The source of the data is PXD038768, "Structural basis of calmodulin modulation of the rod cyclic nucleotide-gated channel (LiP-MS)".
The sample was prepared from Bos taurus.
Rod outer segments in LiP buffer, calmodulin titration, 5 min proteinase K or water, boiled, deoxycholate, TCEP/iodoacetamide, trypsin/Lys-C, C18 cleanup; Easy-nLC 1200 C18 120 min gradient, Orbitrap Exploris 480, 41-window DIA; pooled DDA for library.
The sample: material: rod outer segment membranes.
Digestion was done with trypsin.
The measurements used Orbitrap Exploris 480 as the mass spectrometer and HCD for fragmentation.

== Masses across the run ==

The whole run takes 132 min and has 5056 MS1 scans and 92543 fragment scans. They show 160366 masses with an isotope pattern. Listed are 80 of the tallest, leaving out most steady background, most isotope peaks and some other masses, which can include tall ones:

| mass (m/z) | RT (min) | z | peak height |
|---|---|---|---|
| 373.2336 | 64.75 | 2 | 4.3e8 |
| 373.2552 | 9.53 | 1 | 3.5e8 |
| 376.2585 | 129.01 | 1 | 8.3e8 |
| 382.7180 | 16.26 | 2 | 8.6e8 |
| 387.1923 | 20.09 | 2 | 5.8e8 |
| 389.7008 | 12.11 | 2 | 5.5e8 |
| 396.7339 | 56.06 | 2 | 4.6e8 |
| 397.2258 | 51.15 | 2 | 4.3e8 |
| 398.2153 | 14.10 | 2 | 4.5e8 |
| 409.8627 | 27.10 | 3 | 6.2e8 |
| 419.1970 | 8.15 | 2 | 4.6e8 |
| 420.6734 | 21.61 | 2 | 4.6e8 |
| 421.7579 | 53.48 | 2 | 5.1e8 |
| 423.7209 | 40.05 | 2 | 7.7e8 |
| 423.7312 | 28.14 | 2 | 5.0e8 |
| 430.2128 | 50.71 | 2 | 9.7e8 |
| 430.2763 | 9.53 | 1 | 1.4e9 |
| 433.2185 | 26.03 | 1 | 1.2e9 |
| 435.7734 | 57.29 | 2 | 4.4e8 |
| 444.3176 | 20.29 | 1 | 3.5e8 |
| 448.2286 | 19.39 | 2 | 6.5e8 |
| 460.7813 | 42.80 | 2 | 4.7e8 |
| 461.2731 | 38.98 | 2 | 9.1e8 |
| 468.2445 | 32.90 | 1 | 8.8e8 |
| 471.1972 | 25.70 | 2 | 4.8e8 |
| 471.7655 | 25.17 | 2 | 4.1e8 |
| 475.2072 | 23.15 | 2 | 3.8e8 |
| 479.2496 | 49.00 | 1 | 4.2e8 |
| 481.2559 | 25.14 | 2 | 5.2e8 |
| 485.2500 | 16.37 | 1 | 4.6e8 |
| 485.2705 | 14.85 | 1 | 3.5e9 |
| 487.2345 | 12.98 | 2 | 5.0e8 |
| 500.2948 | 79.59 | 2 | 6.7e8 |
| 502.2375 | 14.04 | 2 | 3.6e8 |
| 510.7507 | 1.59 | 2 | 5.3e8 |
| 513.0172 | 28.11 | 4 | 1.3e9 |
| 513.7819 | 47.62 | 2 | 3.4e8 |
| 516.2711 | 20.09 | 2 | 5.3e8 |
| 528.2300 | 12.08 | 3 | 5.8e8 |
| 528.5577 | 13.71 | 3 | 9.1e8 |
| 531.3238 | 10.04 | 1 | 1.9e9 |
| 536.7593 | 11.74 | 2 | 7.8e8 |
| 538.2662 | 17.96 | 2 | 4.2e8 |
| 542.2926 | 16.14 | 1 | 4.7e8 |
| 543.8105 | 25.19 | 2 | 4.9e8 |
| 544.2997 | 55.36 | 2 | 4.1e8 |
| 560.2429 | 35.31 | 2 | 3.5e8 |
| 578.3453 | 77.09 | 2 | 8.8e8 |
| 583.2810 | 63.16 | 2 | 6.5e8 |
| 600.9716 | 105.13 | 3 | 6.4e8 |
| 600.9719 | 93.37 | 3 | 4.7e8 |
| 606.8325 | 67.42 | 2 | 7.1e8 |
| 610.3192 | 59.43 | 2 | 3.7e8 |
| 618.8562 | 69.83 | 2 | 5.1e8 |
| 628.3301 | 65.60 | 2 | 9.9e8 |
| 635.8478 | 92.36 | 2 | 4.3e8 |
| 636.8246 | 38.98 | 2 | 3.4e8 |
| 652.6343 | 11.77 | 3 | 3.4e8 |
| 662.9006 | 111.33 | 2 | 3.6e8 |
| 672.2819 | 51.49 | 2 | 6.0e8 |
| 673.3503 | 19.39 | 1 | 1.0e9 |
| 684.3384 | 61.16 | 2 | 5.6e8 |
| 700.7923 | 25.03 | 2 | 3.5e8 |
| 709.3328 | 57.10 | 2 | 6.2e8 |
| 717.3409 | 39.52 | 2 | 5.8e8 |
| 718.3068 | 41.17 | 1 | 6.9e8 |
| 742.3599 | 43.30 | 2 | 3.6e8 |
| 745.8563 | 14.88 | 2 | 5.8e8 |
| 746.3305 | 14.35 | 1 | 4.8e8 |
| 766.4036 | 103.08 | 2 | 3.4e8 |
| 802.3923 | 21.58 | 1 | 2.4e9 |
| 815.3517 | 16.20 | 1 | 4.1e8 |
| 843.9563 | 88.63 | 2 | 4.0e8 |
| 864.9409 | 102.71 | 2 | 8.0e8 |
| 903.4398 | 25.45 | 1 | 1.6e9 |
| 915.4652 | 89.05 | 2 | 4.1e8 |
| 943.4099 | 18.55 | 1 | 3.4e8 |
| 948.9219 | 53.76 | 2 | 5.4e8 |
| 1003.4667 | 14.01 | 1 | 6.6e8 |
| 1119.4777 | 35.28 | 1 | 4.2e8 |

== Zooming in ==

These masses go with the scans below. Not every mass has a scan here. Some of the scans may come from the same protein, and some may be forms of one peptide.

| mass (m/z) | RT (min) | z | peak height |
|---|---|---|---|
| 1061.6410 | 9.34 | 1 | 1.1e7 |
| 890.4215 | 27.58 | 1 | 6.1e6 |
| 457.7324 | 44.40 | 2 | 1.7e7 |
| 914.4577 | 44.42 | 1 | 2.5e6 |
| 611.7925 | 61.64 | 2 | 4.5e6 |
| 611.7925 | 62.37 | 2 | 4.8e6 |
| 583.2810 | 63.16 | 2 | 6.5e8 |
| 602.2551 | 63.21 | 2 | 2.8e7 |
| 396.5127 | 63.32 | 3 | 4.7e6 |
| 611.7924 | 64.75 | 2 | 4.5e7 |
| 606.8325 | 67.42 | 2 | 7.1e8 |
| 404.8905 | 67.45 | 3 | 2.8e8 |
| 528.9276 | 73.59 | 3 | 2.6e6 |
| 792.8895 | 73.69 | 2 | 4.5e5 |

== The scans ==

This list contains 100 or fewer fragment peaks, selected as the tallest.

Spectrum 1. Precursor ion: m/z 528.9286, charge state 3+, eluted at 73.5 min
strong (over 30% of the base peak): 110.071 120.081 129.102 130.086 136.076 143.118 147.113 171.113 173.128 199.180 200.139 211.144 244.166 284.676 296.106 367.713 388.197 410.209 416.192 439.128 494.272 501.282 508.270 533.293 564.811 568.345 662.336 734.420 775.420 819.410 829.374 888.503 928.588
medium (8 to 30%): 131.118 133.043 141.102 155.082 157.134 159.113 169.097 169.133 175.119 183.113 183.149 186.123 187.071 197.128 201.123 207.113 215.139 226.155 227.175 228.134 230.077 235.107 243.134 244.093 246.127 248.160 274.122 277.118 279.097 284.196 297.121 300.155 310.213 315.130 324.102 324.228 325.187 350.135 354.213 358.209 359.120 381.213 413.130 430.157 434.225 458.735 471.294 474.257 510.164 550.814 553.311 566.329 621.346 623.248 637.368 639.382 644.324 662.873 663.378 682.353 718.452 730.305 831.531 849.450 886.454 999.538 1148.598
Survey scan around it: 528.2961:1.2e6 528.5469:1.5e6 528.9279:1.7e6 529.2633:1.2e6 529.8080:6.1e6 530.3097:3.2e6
Marked peaks:
  129.10 y1-H2O
  734.42 y6
  136.08 imm. Y
  147.11 y1
  200.14 y2-H2O
  367.71 y6++
  130.09 y1-NH3
  849.45 y7
  274.12 b2
  201.12 y2-NH3
  566.33 y4
  133.04 imm. C(cam)
  637.37 y5
  381.21 y3
  1148.60 y10
  246.13 a2
  623.25 b5
Peptide candidates:
  IC[+57.0215]YDALDPAK[+57.0215]YAK, probability 40%
Protein: Peripherin-2 (PRPH2, P17810), if the peptide is right

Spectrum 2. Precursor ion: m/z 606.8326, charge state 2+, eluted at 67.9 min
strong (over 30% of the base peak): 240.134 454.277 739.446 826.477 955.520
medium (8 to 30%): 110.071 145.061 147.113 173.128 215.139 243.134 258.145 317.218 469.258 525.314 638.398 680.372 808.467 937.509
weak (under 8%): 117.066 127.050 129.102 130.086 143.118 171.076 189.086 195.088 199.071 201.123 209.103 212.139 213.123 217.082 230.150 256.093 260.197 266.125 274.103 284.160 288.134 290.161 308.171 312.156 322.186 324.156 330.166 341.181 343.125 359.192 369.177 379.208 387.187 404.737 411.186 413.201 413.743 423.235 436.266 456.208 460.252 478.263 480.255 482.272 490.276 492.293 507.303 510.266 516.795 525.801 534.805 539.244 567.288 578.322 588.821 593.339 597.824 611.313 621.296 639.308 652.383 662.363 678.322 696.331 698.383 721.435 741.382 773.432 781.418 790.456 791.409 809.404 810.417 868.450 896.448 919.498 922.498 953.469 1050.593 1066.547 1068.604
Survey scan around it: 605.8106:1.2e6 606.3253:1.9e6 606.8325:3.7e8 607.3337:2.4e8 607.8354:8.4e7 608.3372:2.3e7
Marked peaks:
  826.48 y8
  955.52 y9
  240.13 b3-H2O
  454.28 y4
  739.45 y7
  525.31 y5
  937.51 y9-H2O
  638.40 y6
  243.13 internal LE
  317.22 y3
  147.11 y1
  215.14 internal TL
  469.26 y9-H2O++
  173.13 internal SL-CO
  258.15 b3
  808.47 y8-H2O
  145.06 b2
  110.07 imm. H
  534.81 y10++
  1068.60 y10
  201.12 internal SL
  130.09 y1-NH3
  117.07 a2
  387.19 b4
  478.26 y9++
  129.10 y1-H2O
  359.19 a4
  413.74 y8++
  379.21 internal LAHG
  330.17 internal SLE
  308.17 internal HGL
  436.27 y4-H2O
  578.32 y11++
  369.18 b4-H2O
  721.44 y7-H2O
  195.09 internal HG
  260.20 y2
  525.80 y10-H2O++
  266.13 internal AHG
  597.82 precursor-H2O++
  230.15 a3
  312.16 internal SLE-H2O
  199.07 internal ES-H2O
  209.10 internal AH
  953.47 b10
  1066.55 b11
  896.45 b9
  127.05 b2-H2O
  456.21 b5-H2O
  189.09 internal ST
  217.08 internal ES
  741.38 b8-H2O
  322.19 internal LAH
  404.74 y8-H2O++
  171.08 internal ST-H2O
  868.45 a9
  423.24 internal TLAH
  1050.59 y10-H2O
Peptide candidates:
  GSLESTLAHGLK, probability 99%
Protein: Peripherin-2 (PRPH2, P17810)

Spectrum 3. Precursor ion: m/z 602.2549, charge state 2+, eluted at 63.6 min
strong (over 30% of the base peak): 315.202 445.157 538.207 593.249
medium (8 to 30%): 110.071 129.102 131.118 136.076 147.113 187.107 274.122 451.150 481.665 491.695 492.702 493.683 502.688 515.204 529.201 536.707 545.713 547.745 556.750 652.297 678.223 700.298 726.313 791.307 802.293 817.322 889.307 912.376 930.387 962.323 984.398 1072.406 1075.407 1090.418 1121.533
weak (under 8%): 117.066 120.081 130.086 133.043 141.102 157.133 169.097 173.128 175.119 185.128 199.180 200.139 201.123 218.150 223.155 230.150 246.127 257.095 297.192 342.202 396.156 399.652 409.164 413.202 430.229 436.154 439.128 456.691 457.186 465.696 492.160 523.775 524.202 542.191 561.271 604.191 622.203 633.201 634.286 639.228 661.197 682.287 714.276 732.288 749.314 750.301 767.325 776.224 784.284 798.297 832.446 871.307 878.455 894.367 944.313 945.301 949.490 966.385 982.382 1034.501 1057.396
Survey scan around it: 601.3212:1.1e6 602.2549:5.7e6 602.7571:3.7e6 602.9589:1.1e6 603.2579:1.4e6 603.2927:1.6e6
Marked peaks: no ion series assigned
Peptide candidates: not identified

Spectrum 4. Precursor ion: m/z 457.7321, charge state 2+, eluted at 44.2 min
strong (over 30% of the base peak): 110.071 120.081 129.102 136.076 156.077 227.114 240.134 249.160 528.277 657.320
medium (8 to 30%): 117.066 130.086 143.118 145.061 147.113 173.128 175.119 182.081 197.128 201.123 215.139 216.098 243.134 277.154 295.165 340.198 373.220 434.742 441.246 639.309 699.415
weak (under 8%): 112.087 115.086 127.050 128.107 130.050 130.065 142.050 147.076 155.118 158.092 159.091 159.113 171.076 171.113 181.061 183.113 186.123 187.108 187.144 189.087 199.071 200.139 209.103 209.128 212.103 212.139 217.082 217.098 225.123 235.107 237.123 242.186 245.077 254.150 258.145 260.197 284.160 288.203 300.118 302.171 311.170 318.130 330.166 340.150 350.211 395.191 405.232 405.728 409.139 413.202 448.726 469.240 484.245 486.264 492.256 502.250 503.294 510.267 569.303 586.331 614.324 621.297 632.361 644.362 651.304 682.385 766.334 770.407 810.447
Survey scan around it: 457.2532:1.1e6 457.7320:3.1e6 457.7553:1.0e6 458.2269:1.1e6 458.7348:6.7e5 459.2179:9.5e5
Relative to scan 2, the neutral mass is about 298.20 Da lighter. Shared peaks include scan 2's b2 and b3. Shifted by that mass: that scan's y4 to 156.08 (y1 here), y5 to 227.11 (y2 here), y6 to 340.20 (y3 here), y7 to 441.25 (y4 here), y8 to 528.28 (y5 here).
Marked peaks:
  156.08 y1
  227.11 y2
  528.28 y5
  110.07 imm. H
  657.32 y6
  240.13 b3-H2O
  639.31 y6-H2O
  145.06 b2
  340.20 y3
  117.07 a2
  441.25 y4
  284.16 internal STL-H2O
  770.41 y7
  209.10 y2-H2O
  300.12 internal EST-H2O
  258.15 b3
  127.05 b2-H2O
  318.13 internal EST
  302.17 internal STL
  510.27 y5-H2O
  448.73 precursor-H2O++
  330.17 internal SLE
Peptide candidates:
  GSLESTLAH, probability 99%
Protein: Peripherin-2 (PRPH2, P17810)

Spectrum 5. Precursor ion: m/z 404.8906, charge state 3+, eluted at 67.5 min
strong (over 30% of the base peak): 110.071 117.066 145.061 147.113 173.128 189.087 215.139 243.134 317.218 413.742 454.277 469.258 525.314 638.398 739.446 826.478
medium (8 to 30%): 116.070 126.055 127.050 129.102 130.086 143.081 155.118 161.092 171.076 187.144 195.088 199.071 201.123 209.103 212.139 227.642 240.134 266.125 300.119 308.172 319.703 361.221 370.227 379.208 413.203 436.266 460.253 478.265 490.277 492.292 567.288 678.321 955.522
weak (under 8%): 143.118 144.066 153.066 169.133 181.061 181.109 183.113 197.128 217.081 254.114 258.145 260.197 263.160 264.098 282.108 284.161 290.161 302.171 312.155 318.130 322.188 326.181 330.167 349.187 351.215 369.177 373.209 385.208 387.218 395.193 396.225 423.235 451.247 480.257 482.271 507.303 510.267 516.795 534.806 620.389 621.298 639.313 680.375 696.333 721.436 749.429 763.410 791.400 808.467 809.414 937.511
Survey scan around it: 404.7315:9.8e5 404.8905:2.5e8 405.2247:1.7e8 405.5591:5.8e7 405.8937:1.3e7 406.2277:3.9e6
Same neutral mass as scan 2, at another charge and at about the same time. The peaks in common include scan 2's y5, y6, y7, y8, y8++, y9, y9++ and y10++.
Marked peaks:
  525.31 y5
  173.13 internal SL-CO
  215.14 internal TL
  454.28 y4
  638.40 y6
  826.48 y8
  469.26 y9-H2O++
  117.07 a2
  317.22 y3
  145.06 b2
  147.11 y1
  739.45 y7
  110.07 imm. H
  413.74 y8++
  243.13 internal LE
  189.09 internal ST
  129.10 y1-H2O
  240.13 b3-H2O
  130.09 y1-NH3
  370.23 y7++
  171.08 internal ST-H2O
  161.09 internal ST-CO
  379.21 internal LAHG
  319.70 y6++
  187.14 internal TL-CO
  266.13 internal AHG
  955.52 y9
  195.09 internal HG
  300.12 internal EST-H2O
  199.07 internal ES-H2O
  227.64 y4++
  201.12 internal SL
  127.05 b2-H2O
  209.10 internal AH
  308.17 internal HGL
  478.27 y9++
  361.22 y7-H2O++
  436.27 y4-H2O
  217.08 internal ES
  937.51 y9-H2O
  284.16 internal STL-H2O
  260.20 y2
  263.16 y5++
  808.47 y8-H2O
  322.19 internal LAH
  318.13 internal EST
  258.15 b3
  197.13 internal TL-H2O
  181.11 internal AH-CO
  721.44 y7-H2O
  423.24 internal TLAH
  534.81 y10++
  302.17 internal STL
  330.17 internal SLE
  369.18 b4-H2O
  312.16 internal SLE-H2O
  183.11 internal SL-H2O
  373.21 internal STLA
Peptide candidates:
  GSLESTLAHGLK, probability 99%
Protein: Peripherin-2 (PRPH2, P17810)

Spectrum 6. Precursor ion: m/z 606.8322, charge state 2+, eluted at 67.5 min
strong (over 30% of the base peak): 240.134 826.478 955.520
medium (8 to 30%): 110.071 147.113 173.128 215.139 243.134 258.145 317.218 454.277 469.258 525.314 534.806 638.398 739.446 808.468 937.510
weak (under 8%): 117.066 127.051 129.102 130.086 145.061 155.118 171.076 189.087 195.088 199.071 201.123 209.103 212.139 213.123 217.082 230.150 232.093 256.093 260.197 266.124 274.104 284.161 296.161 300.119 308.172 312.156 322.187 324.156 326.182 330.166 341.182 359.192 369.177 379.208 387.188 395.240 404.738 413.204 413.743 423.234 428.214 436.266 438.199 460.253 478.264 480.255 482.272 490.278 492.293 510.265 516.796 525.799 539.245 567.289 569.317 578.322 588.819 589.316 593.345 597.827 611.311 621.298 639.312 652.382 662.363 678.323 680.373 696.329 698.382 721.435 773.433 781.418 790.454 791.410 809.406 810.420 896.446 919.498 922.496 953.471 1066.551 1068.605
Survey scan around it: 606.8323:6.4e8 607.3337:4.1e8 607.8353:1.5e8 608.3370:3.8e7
Same neutral mass as scan 5, at another charge and at about the same time. Shared peaks include that scan's y5, y6, y7, y8, y8++, y9, y9++ and y10++.
Marked peaks:
  826.48 y8
  955.52 y9
  240.13 b3-H2O
  454.28 y4
  739.45 y7
  525.31 y5
  937.51 y9-H2O
  638.40 y6
  243.13 internal LE
  317.22 y3
  215.14 internal TL
  147.11 y1
  258.15 b3
  469.26 y9-H2O++
  173.13 internal SL-CO
  534.81 y10++
  808.47 y8-H2O
  110.07 imm. H
  145.06 b2
  1068.61 y10
  117.07 a2
  201.12 internal SL
  130.09 y1-NH3
  387.19 b4
  413.74 y8++
  379.21 internal LAHG
  330.17 internal SLE
  359.19 a4
  478.26 y9++
  308.17 internal HGL
  129.10 y1-H2O
  195.09 internal HG
  260.20 y2
  369.18 b4-H2O
  436.27 y4-H2O
  953.47 b10
  578.32 y11++
  266.12 internal AHG
  230.15 a3
  525.80 y10-H2O++
  597.83 precursor-H2O++
  404.74 y8-H2O++
  721.44 y7-H2O
  312.16 internal SLE-H2O
  171.08 internal ST-H2O
  1066.55 b11
  423.23 internal TLAH
  127.05 b2-H2O
  569.32 y11-H2O++
  199.07 internal ES-H2O
  217.08 internal ES
  189.09 internal ST
  209.10 internal AH
  322.19 internal LAH
  896.45 b9
Peptide candidates:
  GSLESTLAHGLK, probability 99%
Protein: Peripherin-2 (PRPH2, P17810)

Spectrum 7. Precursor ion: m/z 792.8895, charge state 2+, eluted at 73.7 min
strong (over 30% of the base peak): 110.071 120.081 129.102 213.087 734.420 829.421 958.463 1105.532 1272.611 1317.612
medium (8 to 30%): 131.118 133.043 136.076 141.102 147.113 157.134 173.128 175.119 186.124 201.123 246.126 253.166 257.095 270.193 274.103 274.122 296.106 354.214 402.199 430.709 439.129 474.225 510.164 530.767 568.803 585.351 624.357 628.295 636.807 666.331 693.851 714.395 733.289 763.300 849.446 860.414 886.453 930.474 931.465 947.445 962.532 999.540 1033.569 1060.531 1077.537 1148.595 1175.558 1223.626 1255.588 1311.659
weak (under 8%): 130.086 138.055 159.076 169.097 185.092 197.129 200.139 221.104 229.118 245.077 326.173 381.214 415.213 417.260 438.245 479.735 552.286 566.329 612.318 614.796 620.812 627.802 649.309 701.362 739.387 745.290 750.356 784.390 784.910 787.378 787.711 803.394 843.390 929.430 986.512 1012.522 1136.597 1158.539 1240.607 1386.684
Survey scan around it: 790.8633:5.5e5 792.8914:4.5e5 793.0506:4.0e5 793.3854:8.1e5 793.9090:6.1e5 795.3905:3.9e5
Marked peaks:
  734.42 y6
  129.10 y1-H2O
  274.12 b2
  136.08 imm. Y
  1311.66 y11
  849.45 y7
  1148.60 y10
  147.11 y1
  201.12 y2-NH3
  1033.57 y9
  962.53 y8
  246.13 a2
  133.04 imm. C(cam)
  566.33 y4
  130.09 y1-NH3
  200.14 y2-H2O
  381.21 y3
Peptide candidates:
  IC[+57.0215]YDALDPAK[+57.0215]YAK, probability 90%
Protein: Peripherin-2 (PRPH2, P17810)

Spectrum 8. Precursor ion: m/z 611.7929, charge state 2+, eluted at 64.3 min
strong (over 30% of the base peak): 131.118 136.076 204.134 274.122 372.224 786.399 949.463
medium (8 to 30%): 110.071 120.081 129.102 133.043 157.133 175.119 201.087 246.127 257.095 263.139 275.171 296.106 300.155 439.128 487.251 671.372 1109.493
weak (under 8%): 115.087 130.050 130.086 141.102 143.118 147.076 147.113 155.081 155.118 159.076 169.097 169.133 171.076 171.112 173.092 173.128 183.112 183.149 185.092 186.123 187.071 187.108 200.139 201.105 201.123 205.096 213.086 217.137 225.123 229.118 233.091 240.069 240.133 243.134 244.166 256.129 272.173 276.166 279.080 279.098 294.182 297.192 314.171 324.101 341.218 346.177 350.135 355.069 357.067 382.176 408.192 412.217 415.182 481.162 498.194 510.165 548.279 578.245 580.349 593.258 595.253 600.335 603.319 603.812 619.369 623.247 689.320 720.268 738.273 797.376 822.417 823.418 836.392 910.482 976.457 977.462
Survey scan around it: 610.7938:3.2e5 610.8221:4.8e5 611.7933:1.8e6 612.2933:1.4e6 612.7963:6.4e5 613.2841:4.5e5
Marked peaks: no ion series assigned
Peptide candidates: unknown

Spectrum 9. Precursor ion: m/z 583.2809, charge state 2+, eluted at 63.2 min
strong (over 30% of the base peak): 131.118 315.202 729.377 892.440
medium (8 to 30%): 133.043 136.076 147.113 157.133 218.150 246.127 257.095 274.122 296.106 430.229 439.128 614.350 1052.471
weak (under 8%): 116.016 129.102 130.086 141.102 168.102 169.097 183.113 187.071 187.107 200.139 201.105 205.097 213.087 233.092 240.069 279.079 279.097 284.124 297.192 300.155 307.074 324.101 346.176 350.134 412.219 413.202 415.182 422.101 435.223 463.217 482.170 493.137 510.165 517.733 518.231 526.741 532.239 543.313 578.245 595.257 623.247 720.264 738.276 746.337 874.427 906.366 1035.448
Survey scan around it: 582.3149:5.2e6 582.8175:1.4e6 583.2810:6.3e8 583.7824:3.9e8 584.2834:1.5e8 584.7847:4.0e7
Compared with scan 7, the neutral mass is about 419.22 Da lighter. Recurring here: that scan's b2 and y1. Moved by the same mass: that scan's y6 to 315.20 (y3 here), y7 to 430.23 (y4 here), y8 to 543.31 (y5 here), y9 to 614.35 (y6 here), y10 to 729.38 (y7 here).
Marked peaks:
  315.20 y3
  892.44 y8
  729.38 y7
  274.12 b2
  1052.47 y9
  614.35 y6
  296.11 internal C[+57.0215]Y-CO
  430.23 y4
  147.11 y1
  246.13 a2
  136.08 imm. Y
  133.04 imm. C(cam)
  439.13 internal C[+57.0215]YD
  218.15 y2
  350.13 internal YDA
  129.10 y1-H2O
  543.31 y5
  510.17 internal C[+57.0215]YDA
  169.10 internal PA
  324.10 internal C[+57.0215]Y
  279.10 internal YD
  297.19 y3-H2O
  130.09 y1-NH3
  300.16 internal DAL
  141.10 internal PA-CO
  526.74 y9++
  415.18 internal DALD
  623.25 b5
  412.22 y4-H2O
  595.26 a5
  284.12 internal DPA
  200.14 y2-H2O
  1035.45 y9-NH3
  187.07 internal DA
  518.23 y9-NH3++
  463.22 internal YDAL
  213.09 internal DP
  517.73 y9-H2O++
  874.43 y8-H2O
  413.20 y4-NH3
Peptide candidates:
  IC[+57.0215]YDALDPAK, probability 99%
Protein: Peripherin-2 (PRPH2, P17810)

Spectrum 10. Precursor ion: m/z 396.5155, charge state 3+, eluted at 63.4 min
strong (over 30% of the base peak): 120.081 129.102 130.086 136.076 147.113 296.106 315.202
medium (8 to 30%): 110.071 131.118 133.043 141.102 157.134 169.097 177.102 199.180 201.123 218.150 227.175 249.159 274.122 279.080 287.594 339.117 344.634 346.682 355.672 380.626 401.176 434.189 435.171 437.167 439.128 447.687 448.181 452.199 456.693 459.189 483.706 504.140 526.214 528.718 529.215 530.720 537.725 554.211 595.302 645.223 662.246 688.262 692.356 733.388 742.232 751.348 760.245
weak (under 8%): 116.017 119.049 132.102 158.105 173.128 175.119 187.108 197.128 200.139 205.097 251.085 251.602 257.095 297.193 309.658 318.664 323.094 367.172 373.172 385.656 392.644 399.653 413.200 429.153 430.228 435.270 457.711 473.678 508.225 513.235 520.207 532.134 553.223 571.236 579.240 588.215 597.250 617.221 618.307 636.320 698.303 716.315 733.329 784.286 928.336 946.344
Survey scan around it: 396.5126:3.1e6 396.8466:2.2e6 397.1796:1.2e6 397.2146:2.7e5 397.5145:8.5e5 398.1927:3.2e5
Compared with scan 9, this peptide measures about 21.98 Da heavier. Shared peaks include scan 9's b2, y1, y2, y3 and y4. Shifted by that mass, divided by the ion's charge: scan 9's b5 to 645.22, y9++ to 537.73.
Marked peaks:
  136.08 imm. Y
  315.20 y3
  147.11 y1
  129.10 y1-H2O
  130.09 y1-NH3
  218.15 y2
  133.04 imm. C(cam)
  529.22 y9-NH3++
  537.73 y9++
  528.72 y9-H2O++
  645.22 b5
  274.12 b2
  201.12 y2-NH3
  430.23 y4
  158.11 y3++
  457.71 y8++
  413.20 y4-NH3
  297.19 y3-H2O
  200.14 y2-H2O
Peptide candidates:
  IC[+57.0215]YDALDPAK + a sodium ion in place of a proton (+21.982 Da) (site open), probability 90%
Protein: Peripherin-2 (PRPH2, P17810)

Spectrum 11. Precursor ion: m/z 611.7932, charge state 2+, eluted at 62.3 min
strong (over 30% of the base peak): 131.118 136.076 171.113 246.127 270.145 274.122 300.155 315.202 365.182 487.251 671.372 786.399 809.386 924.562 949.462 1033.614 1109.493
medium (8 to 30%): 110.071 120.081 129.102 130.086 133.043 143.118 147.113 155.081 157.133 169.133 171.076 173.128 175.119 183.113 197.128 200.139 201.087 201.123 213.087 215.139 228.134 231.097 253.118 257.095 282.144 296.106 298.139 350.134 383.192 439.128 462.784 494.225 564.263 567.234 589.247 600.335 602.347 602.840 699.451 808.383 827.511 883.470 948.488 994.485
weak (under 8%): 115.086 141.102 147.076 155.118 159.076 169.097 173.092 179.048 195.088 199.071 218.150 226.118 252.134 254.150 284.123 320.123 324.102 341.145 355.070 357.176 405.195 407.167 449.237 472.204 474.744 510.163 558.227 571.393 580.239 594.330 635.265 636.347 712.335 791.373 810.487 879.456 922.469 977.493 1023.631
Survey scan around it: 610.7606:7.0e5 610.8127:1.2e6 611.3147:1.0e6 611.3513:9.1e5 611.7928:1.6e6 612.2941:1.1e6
Compared with scan 9, this peptide measures about 57.02 Da heavier. The peaks in common include scan 9's b2, y1, y2 and y3. Shifted by that mass: that scan's y4 to 487.25, y5 to 600.34, y6 to 671.37, y7 to 786.40, y8 to 949.46.
Marked peaks:
  949.46 y8
  315.20 y3
  786.40 y7
  300.16 internal DAL
  274.12 b2
  136.08 imm. Y
  1109.49 y9
  487.25 y4
  246.13 a2
  671.37 y6
  129.10 y1-H2O
  200.14 y2-H2O
  133.04 imm. C(cam)
  147.11 y1
  383.19 internal LD[+57.0215]P
  600.34 y5
  439.13 internal C[+57.0215]YD
  350.13 internal YDA
  201.12 y2-NH3
  130.09 y1-NH3
  218.15 y2
  357.18 internal ALD[+57.0215]
  510.16 internal C[+57.0215]YDA
  472.20 internal DALD[+57.0215]
  341.15 internal D[+57.0215]PA
Peptide candidates:
  IC[+57.0215]YDALD[+57.0215]PAK, probability 90%
Protein: Peripherin-2 (PRPH2, P17810)

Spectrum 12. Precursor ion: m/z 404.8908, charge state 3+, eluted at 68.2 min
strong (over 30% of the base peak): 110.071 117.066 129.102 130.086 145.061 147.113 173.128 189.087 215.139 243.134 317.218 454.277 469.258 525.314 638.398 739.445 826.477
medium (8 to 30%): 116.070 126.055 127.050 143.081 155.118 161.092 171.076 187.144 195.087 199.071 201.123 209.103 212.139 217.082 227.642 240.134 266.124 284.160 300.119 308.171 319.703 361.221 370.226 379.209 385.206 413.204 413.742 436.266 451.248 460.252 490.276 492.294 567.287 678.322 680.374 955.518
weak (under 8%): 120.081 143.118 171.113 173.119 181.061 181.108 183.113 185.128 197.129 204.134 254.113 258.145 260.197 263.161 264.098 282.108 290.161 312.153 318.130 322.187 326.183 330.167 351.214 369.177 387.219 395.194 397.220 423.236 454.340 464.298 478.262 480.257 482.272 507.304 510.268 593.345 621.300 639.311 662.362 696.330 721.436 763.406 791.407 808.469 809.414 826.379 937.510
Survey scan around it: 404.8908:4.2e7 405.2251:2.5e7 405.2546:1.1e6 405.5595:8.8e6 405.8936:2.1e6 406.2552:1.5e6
Same neutral mass as scan 2, in a different charge state and at about the same time. Shared peaks include scan 2's y4, y5, y6, y7, y8, y8++, y9 and y9++.
Marked peaks:
  525.31 y5
  173.13 internal SL-CO
  454.28 y4
  215.14 internal TL
  638.40 y6
  317.22 y3
  826.48 y8
  117.07 a2
  469.26 y9-H2O++
  147.11 y1
  145.06 b2
  739.45 y7
  189.09 internal ST
  110.07 imm. H
  243.13 internal LE
  130.09 y1-NH3
  129.10 y1-H2O
  240.13 b3-H2O
  413.74 y8++
  187.14 internal TL-CO
  171.08 internal ST-H2O
  319.70 y6++
  370.23 y7++
  379.21 internal LAHG
  161.09 internal ST-CO
  266.12 internal AHG
  195.09 internal HG
  199.07 internal ES-H2O
  955.52 y9
  300.12 internal EST-H2O
  201.12 internal SL
  361.22 y7-H2O++
  308.17 internal HGL
  209.10 internal AH
  127.05 b2-H2O
  436.27 y4-H2O
  227.64 y4++
  217.08 internal ES
  478.26 y9++
  260.20 y2
  143.12 internal GL-CO
  937.51 y9-H2O
  322.19 internal LAH
  258.15 b3
  197.13 internal TL-H2O
  263.16 y5++
  808.47 y8-H2O
  181.11 internal AH-CO
  171.11 internal GL
  312.15 internal SLE-H2O
  423.24 internal TLAH
  318.13 internal EST
  185.13 internal LA
  721.44 y7-H2O
  183.11 internal SL-H2O
  330.17 internal SLE
  369.18 b4-H2O
Peptide candidates:
  GSLESTLAHGLK, probability 99%
Protein: Peripherin-2 (PRPH2, P17810)

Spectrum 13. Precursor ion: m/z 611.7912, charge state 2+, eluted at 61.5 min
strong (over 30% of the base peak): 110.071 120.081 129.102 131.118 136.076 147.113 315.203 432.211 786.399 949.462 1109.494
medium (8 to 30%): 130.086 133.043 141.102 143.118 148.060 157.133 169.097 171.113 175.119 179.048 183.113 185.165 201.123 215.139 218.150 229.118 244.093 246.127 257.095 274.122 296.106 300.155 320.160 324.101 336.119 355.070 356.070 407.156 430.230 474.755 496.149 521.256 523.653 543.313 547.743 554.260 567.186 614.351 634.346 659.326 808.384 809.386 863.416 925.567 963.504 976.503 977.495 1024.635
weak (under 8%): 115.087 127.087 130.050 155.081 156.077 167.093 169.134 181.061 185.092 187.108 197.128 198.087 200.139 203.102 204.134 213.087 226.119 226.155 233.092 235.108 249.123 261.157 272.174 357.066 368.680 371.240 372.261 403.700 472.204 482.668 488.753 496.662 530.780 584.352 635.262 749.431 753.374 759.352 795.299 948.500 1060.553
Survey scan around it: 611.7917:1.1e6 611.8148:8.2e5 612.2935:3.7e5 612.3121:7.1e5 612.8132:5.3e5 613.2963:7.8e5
Same precursor as scan 11. A modification may sit on another residue here, which would move the fragments between the two sites. The peaks in common include scan 11's b2, y1, y2, y3, y7, y8 and y9.
Marked peaks:
  315.20 y3
  136.08 imm. Y
  949.46 y8
  129.10 y1-H2O
  786.40 y7
  147.11 y1
  1109.49 y9
  274.12 b2
  246.13 a2
  614.35 y6
  430.23 y4
  201.12 y2-NH3
  130.09 y1-NH3
  496.15 internal C[+57.0215]YD[+57.0215]
  133.04 imm. C(cam)
  407.16 internal YD[+57.0215]A
  218.15 y2
  300.16 internal ALD
  543.31 y5
  567.19 internal C[+57.0215]YD[+57.0215]A
  200.14 y2-H2O
  472.20 internal D[+57.0215]ALD
Peptide candidates:
  IC[+57.0215]YD[+57.0215]ALDPAK, probability 90%
Protein: Peripherin-2 (PRPH2, P17810)

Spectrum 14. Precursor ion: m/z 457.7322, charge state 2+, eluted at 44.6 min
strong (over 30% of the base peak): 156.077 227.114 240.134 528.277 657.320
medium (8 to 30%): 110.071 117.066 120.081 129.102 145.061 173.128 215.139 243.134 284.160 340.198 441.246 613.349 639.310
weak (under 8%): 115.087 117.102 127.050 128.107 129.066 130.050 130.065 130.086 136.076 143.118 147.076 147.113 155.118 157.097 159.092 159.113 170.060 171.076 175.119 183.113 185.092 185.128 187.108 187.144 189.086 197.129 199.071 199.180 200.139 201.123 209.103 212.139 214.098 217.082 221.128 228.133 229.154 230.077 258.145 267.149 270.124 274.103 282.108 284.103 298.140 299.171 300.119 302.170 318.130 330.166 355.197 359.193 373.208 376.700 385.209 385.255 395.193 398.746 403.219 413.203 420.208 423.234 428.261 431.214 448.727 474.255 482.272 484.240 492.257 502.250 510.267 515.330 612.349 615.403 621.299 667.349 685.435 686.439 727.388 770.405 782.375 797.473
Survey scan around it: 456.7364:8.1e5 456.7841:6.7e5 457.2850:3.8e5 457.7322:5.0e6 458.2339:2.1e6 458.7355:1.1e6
Same precursor as scan 4 and at about the same time. Recurring here: that scan's b3, y1, y2, y3, y4, y5, y6 and y7.
Marked peaks:
  156.08 y1
  227.11 y2
  528.28 y5
  657.32 y6
  240.13 b3-H2O
  110.07 imm. H
  639.31 y6-H2O
  215.14 internal TL
  173.13 internal SL-CO
  243.13 internal LE
  117.07 a2
  145.06 b2
  441.25 y4
  340.20 y3
  284.16 internal STL-H2O
  201.12 internal SL
  209.10 y2-H2O
  770.41 y7
  302.17 internal STL
  300.12 internal EST-H2O
  510.27 y5-H2O
  258.15 b3
  373.21 internal STLA
  127.05 b2-H2O
  318.13 internal EST
  448.73 precursor-H2O++
  197.13 internal TL-H2O
  431.21 internal LEST
  330.17 internal SLE
  183.11 internal SL-H2O
  189.09 internal ST
  221.13 y4++
  217.08 internal ES
  199.07 internal ES-H2O
  171.08 internal ST-H2O
  187.14 internal TL-CO
  423.23 y4-H2O
  185.13 internal LA
  376.70 y7-H2O++
Peptide candidates:
  GSLESTLAH, probability 99%
Protein: Peripherin-2 (PRPH2, P17810)

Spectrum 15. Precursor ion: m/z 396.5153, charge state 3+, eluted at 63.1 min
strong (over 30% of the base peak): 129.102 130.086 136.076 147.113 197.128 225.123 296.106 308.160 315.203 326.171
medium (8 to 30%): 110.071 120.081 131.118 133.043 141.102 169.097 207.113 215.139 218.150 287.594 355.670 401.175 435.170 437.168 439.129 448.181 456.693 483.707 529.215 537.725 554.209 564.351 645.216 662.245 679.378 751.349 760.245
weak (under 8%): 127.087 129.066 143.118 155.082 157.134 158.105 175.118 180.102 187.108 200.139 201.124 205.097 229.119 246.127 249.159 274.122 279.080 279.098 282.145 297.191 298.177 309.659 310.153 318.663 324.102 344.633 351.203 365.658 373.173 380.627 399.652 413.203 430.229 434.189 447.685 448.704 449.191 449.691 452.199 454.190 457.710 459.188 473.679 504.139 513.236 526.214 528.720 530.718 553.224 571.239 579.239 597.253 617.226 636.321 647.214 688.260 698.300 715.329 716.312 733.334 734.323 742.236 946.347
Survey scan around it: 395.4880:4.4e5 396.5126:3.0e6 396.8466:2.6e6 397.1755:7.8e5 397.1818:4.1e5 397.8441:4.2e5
The same precursor as scan 10 and at about the same time. A modification may sit on another residue here, which would move the fragments between the two sites. Recurring here: scan 10's b2, y1, y2, y3, y3++, y8++ and y9++.
Marked peaks:
  136.08 imm. Y
  147.11 y1
  315.20 y3
  129.10 y1-H2O
  130.09 y1-NH3
  133.04 imm. C(cam)
  218.15 y2
  537.73 y9++
  529.22 y9-NH3++
  439.13 internal C[+57.0215]YD
  274.12 b2
  201.12 y2-NH3
  200.14 y2-H2O
  158.11 y3++
  528.72 y9-H2O++
  457.71 y8++
  298.18 y3-NH3
  246.13 a2
  310.15 y6-NH3++
  297.19 y3-H2O
  448.70 y8-H2O++
Peptide candidates:
  IC[+57.0215]YDALDPAK with a sodium ion in place of a proton (+21.982 Da); the site is not settled, probability 90%
Protein: Peripherin-2 (PRPH2, P17810)

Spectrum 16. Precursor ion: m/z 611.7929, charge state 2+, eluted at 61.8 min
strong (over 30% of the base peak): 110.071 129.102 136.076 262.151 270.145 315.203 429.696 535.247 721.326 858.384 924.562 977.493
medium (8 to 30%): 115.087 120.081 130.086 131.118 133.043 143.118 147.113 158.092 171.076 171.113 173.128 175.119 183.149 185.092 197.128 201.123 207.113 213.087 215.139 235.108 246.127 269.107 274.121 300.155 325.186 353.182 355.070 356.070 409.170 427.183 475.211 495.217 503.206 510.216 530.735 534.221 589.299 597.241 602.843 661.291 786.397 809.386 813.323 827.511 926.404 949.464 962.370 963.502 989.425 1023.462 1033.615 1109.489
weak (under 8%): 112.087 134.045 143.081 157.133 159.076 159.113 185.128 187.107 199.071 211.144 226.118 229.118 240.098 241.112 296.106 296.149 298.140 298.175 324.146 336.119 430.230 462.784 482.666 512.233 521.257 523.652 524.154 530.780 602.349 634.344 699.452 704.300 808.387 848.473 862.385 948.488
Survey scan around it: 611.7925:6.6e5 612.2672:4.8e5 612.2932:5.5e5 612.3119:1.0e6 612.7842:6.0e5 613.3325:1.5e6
Marked peaks:
  136.08 imm. Y
  129.10 y1-H2O
  315.20 y3
  147.11 y1
  246.13 a2
  201.12 y2-NH3
  949.46 y8
  274.12 b2
  133.04 imm. C(cam)
  130.09 y1-NH3
  1109.49 y9
  786.40 y7
  298.18 y3-NH3
  430.23 y4
Peptide candidates:
  IC[+57.0215]YD[+57.0215]ALDPAK, probability 35%
Protein: Peripherin-2 (PRPH2, P17810), if the peptide is right

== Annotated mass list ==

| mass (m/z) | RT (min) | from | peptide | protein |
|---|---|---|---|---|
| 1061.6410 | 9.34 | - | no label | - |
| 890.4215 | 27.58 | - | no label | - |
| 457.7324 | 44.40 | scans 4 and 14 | GSLESTLAH | PRPH2 |
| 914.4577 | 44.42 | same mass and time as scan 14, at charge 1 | GSLESTLAH | PRPH2 |
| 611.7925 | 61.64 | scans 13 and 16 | IC[+57.0215]YD[+57.0215]ALDPAK | PRPH2 |
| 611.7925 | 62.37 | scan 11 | IC[+57.0215]YDALD[+57.0215]PAK | PRPH2 |
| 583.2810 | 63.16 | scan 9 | IC[+57.0215]YDALDPAK | PRPH2 |
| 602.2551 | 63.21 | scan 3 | no label | - |
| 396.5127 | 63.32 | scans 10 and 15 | IC[+57.0215]YDALDPAK + a sodium ion in place of a proton (+21.982 Da) (site open) | PRPH2 |
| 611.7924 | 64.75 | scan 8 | no label | - |
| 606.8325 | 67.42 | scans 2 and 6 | GSLESTLAHGLK | PRPH2 |
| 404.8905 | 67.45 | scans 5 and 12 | GSLESTLAHGLK | PRPH2 |
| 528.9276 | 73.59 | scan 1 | IC[+57.0215]YDALDPAK[+57.0215]YAK (only a guess) | PRPH2, if the peptide is right |
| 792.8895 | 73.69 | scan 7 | IC[+57.0215]YDALDPAK[+57.0215]YAK | PRPH2 |

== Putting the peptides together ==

- Scans 2, 4, 5, 6, 7, 9, 10, 11, 12, 13, 14 and 15: 4 peptides of Peripherin-2 (PRPH2, P17810). These scans cover residues 81-93 and 124-135 of its 346 residues. Scans 1 and 16 may belong here too.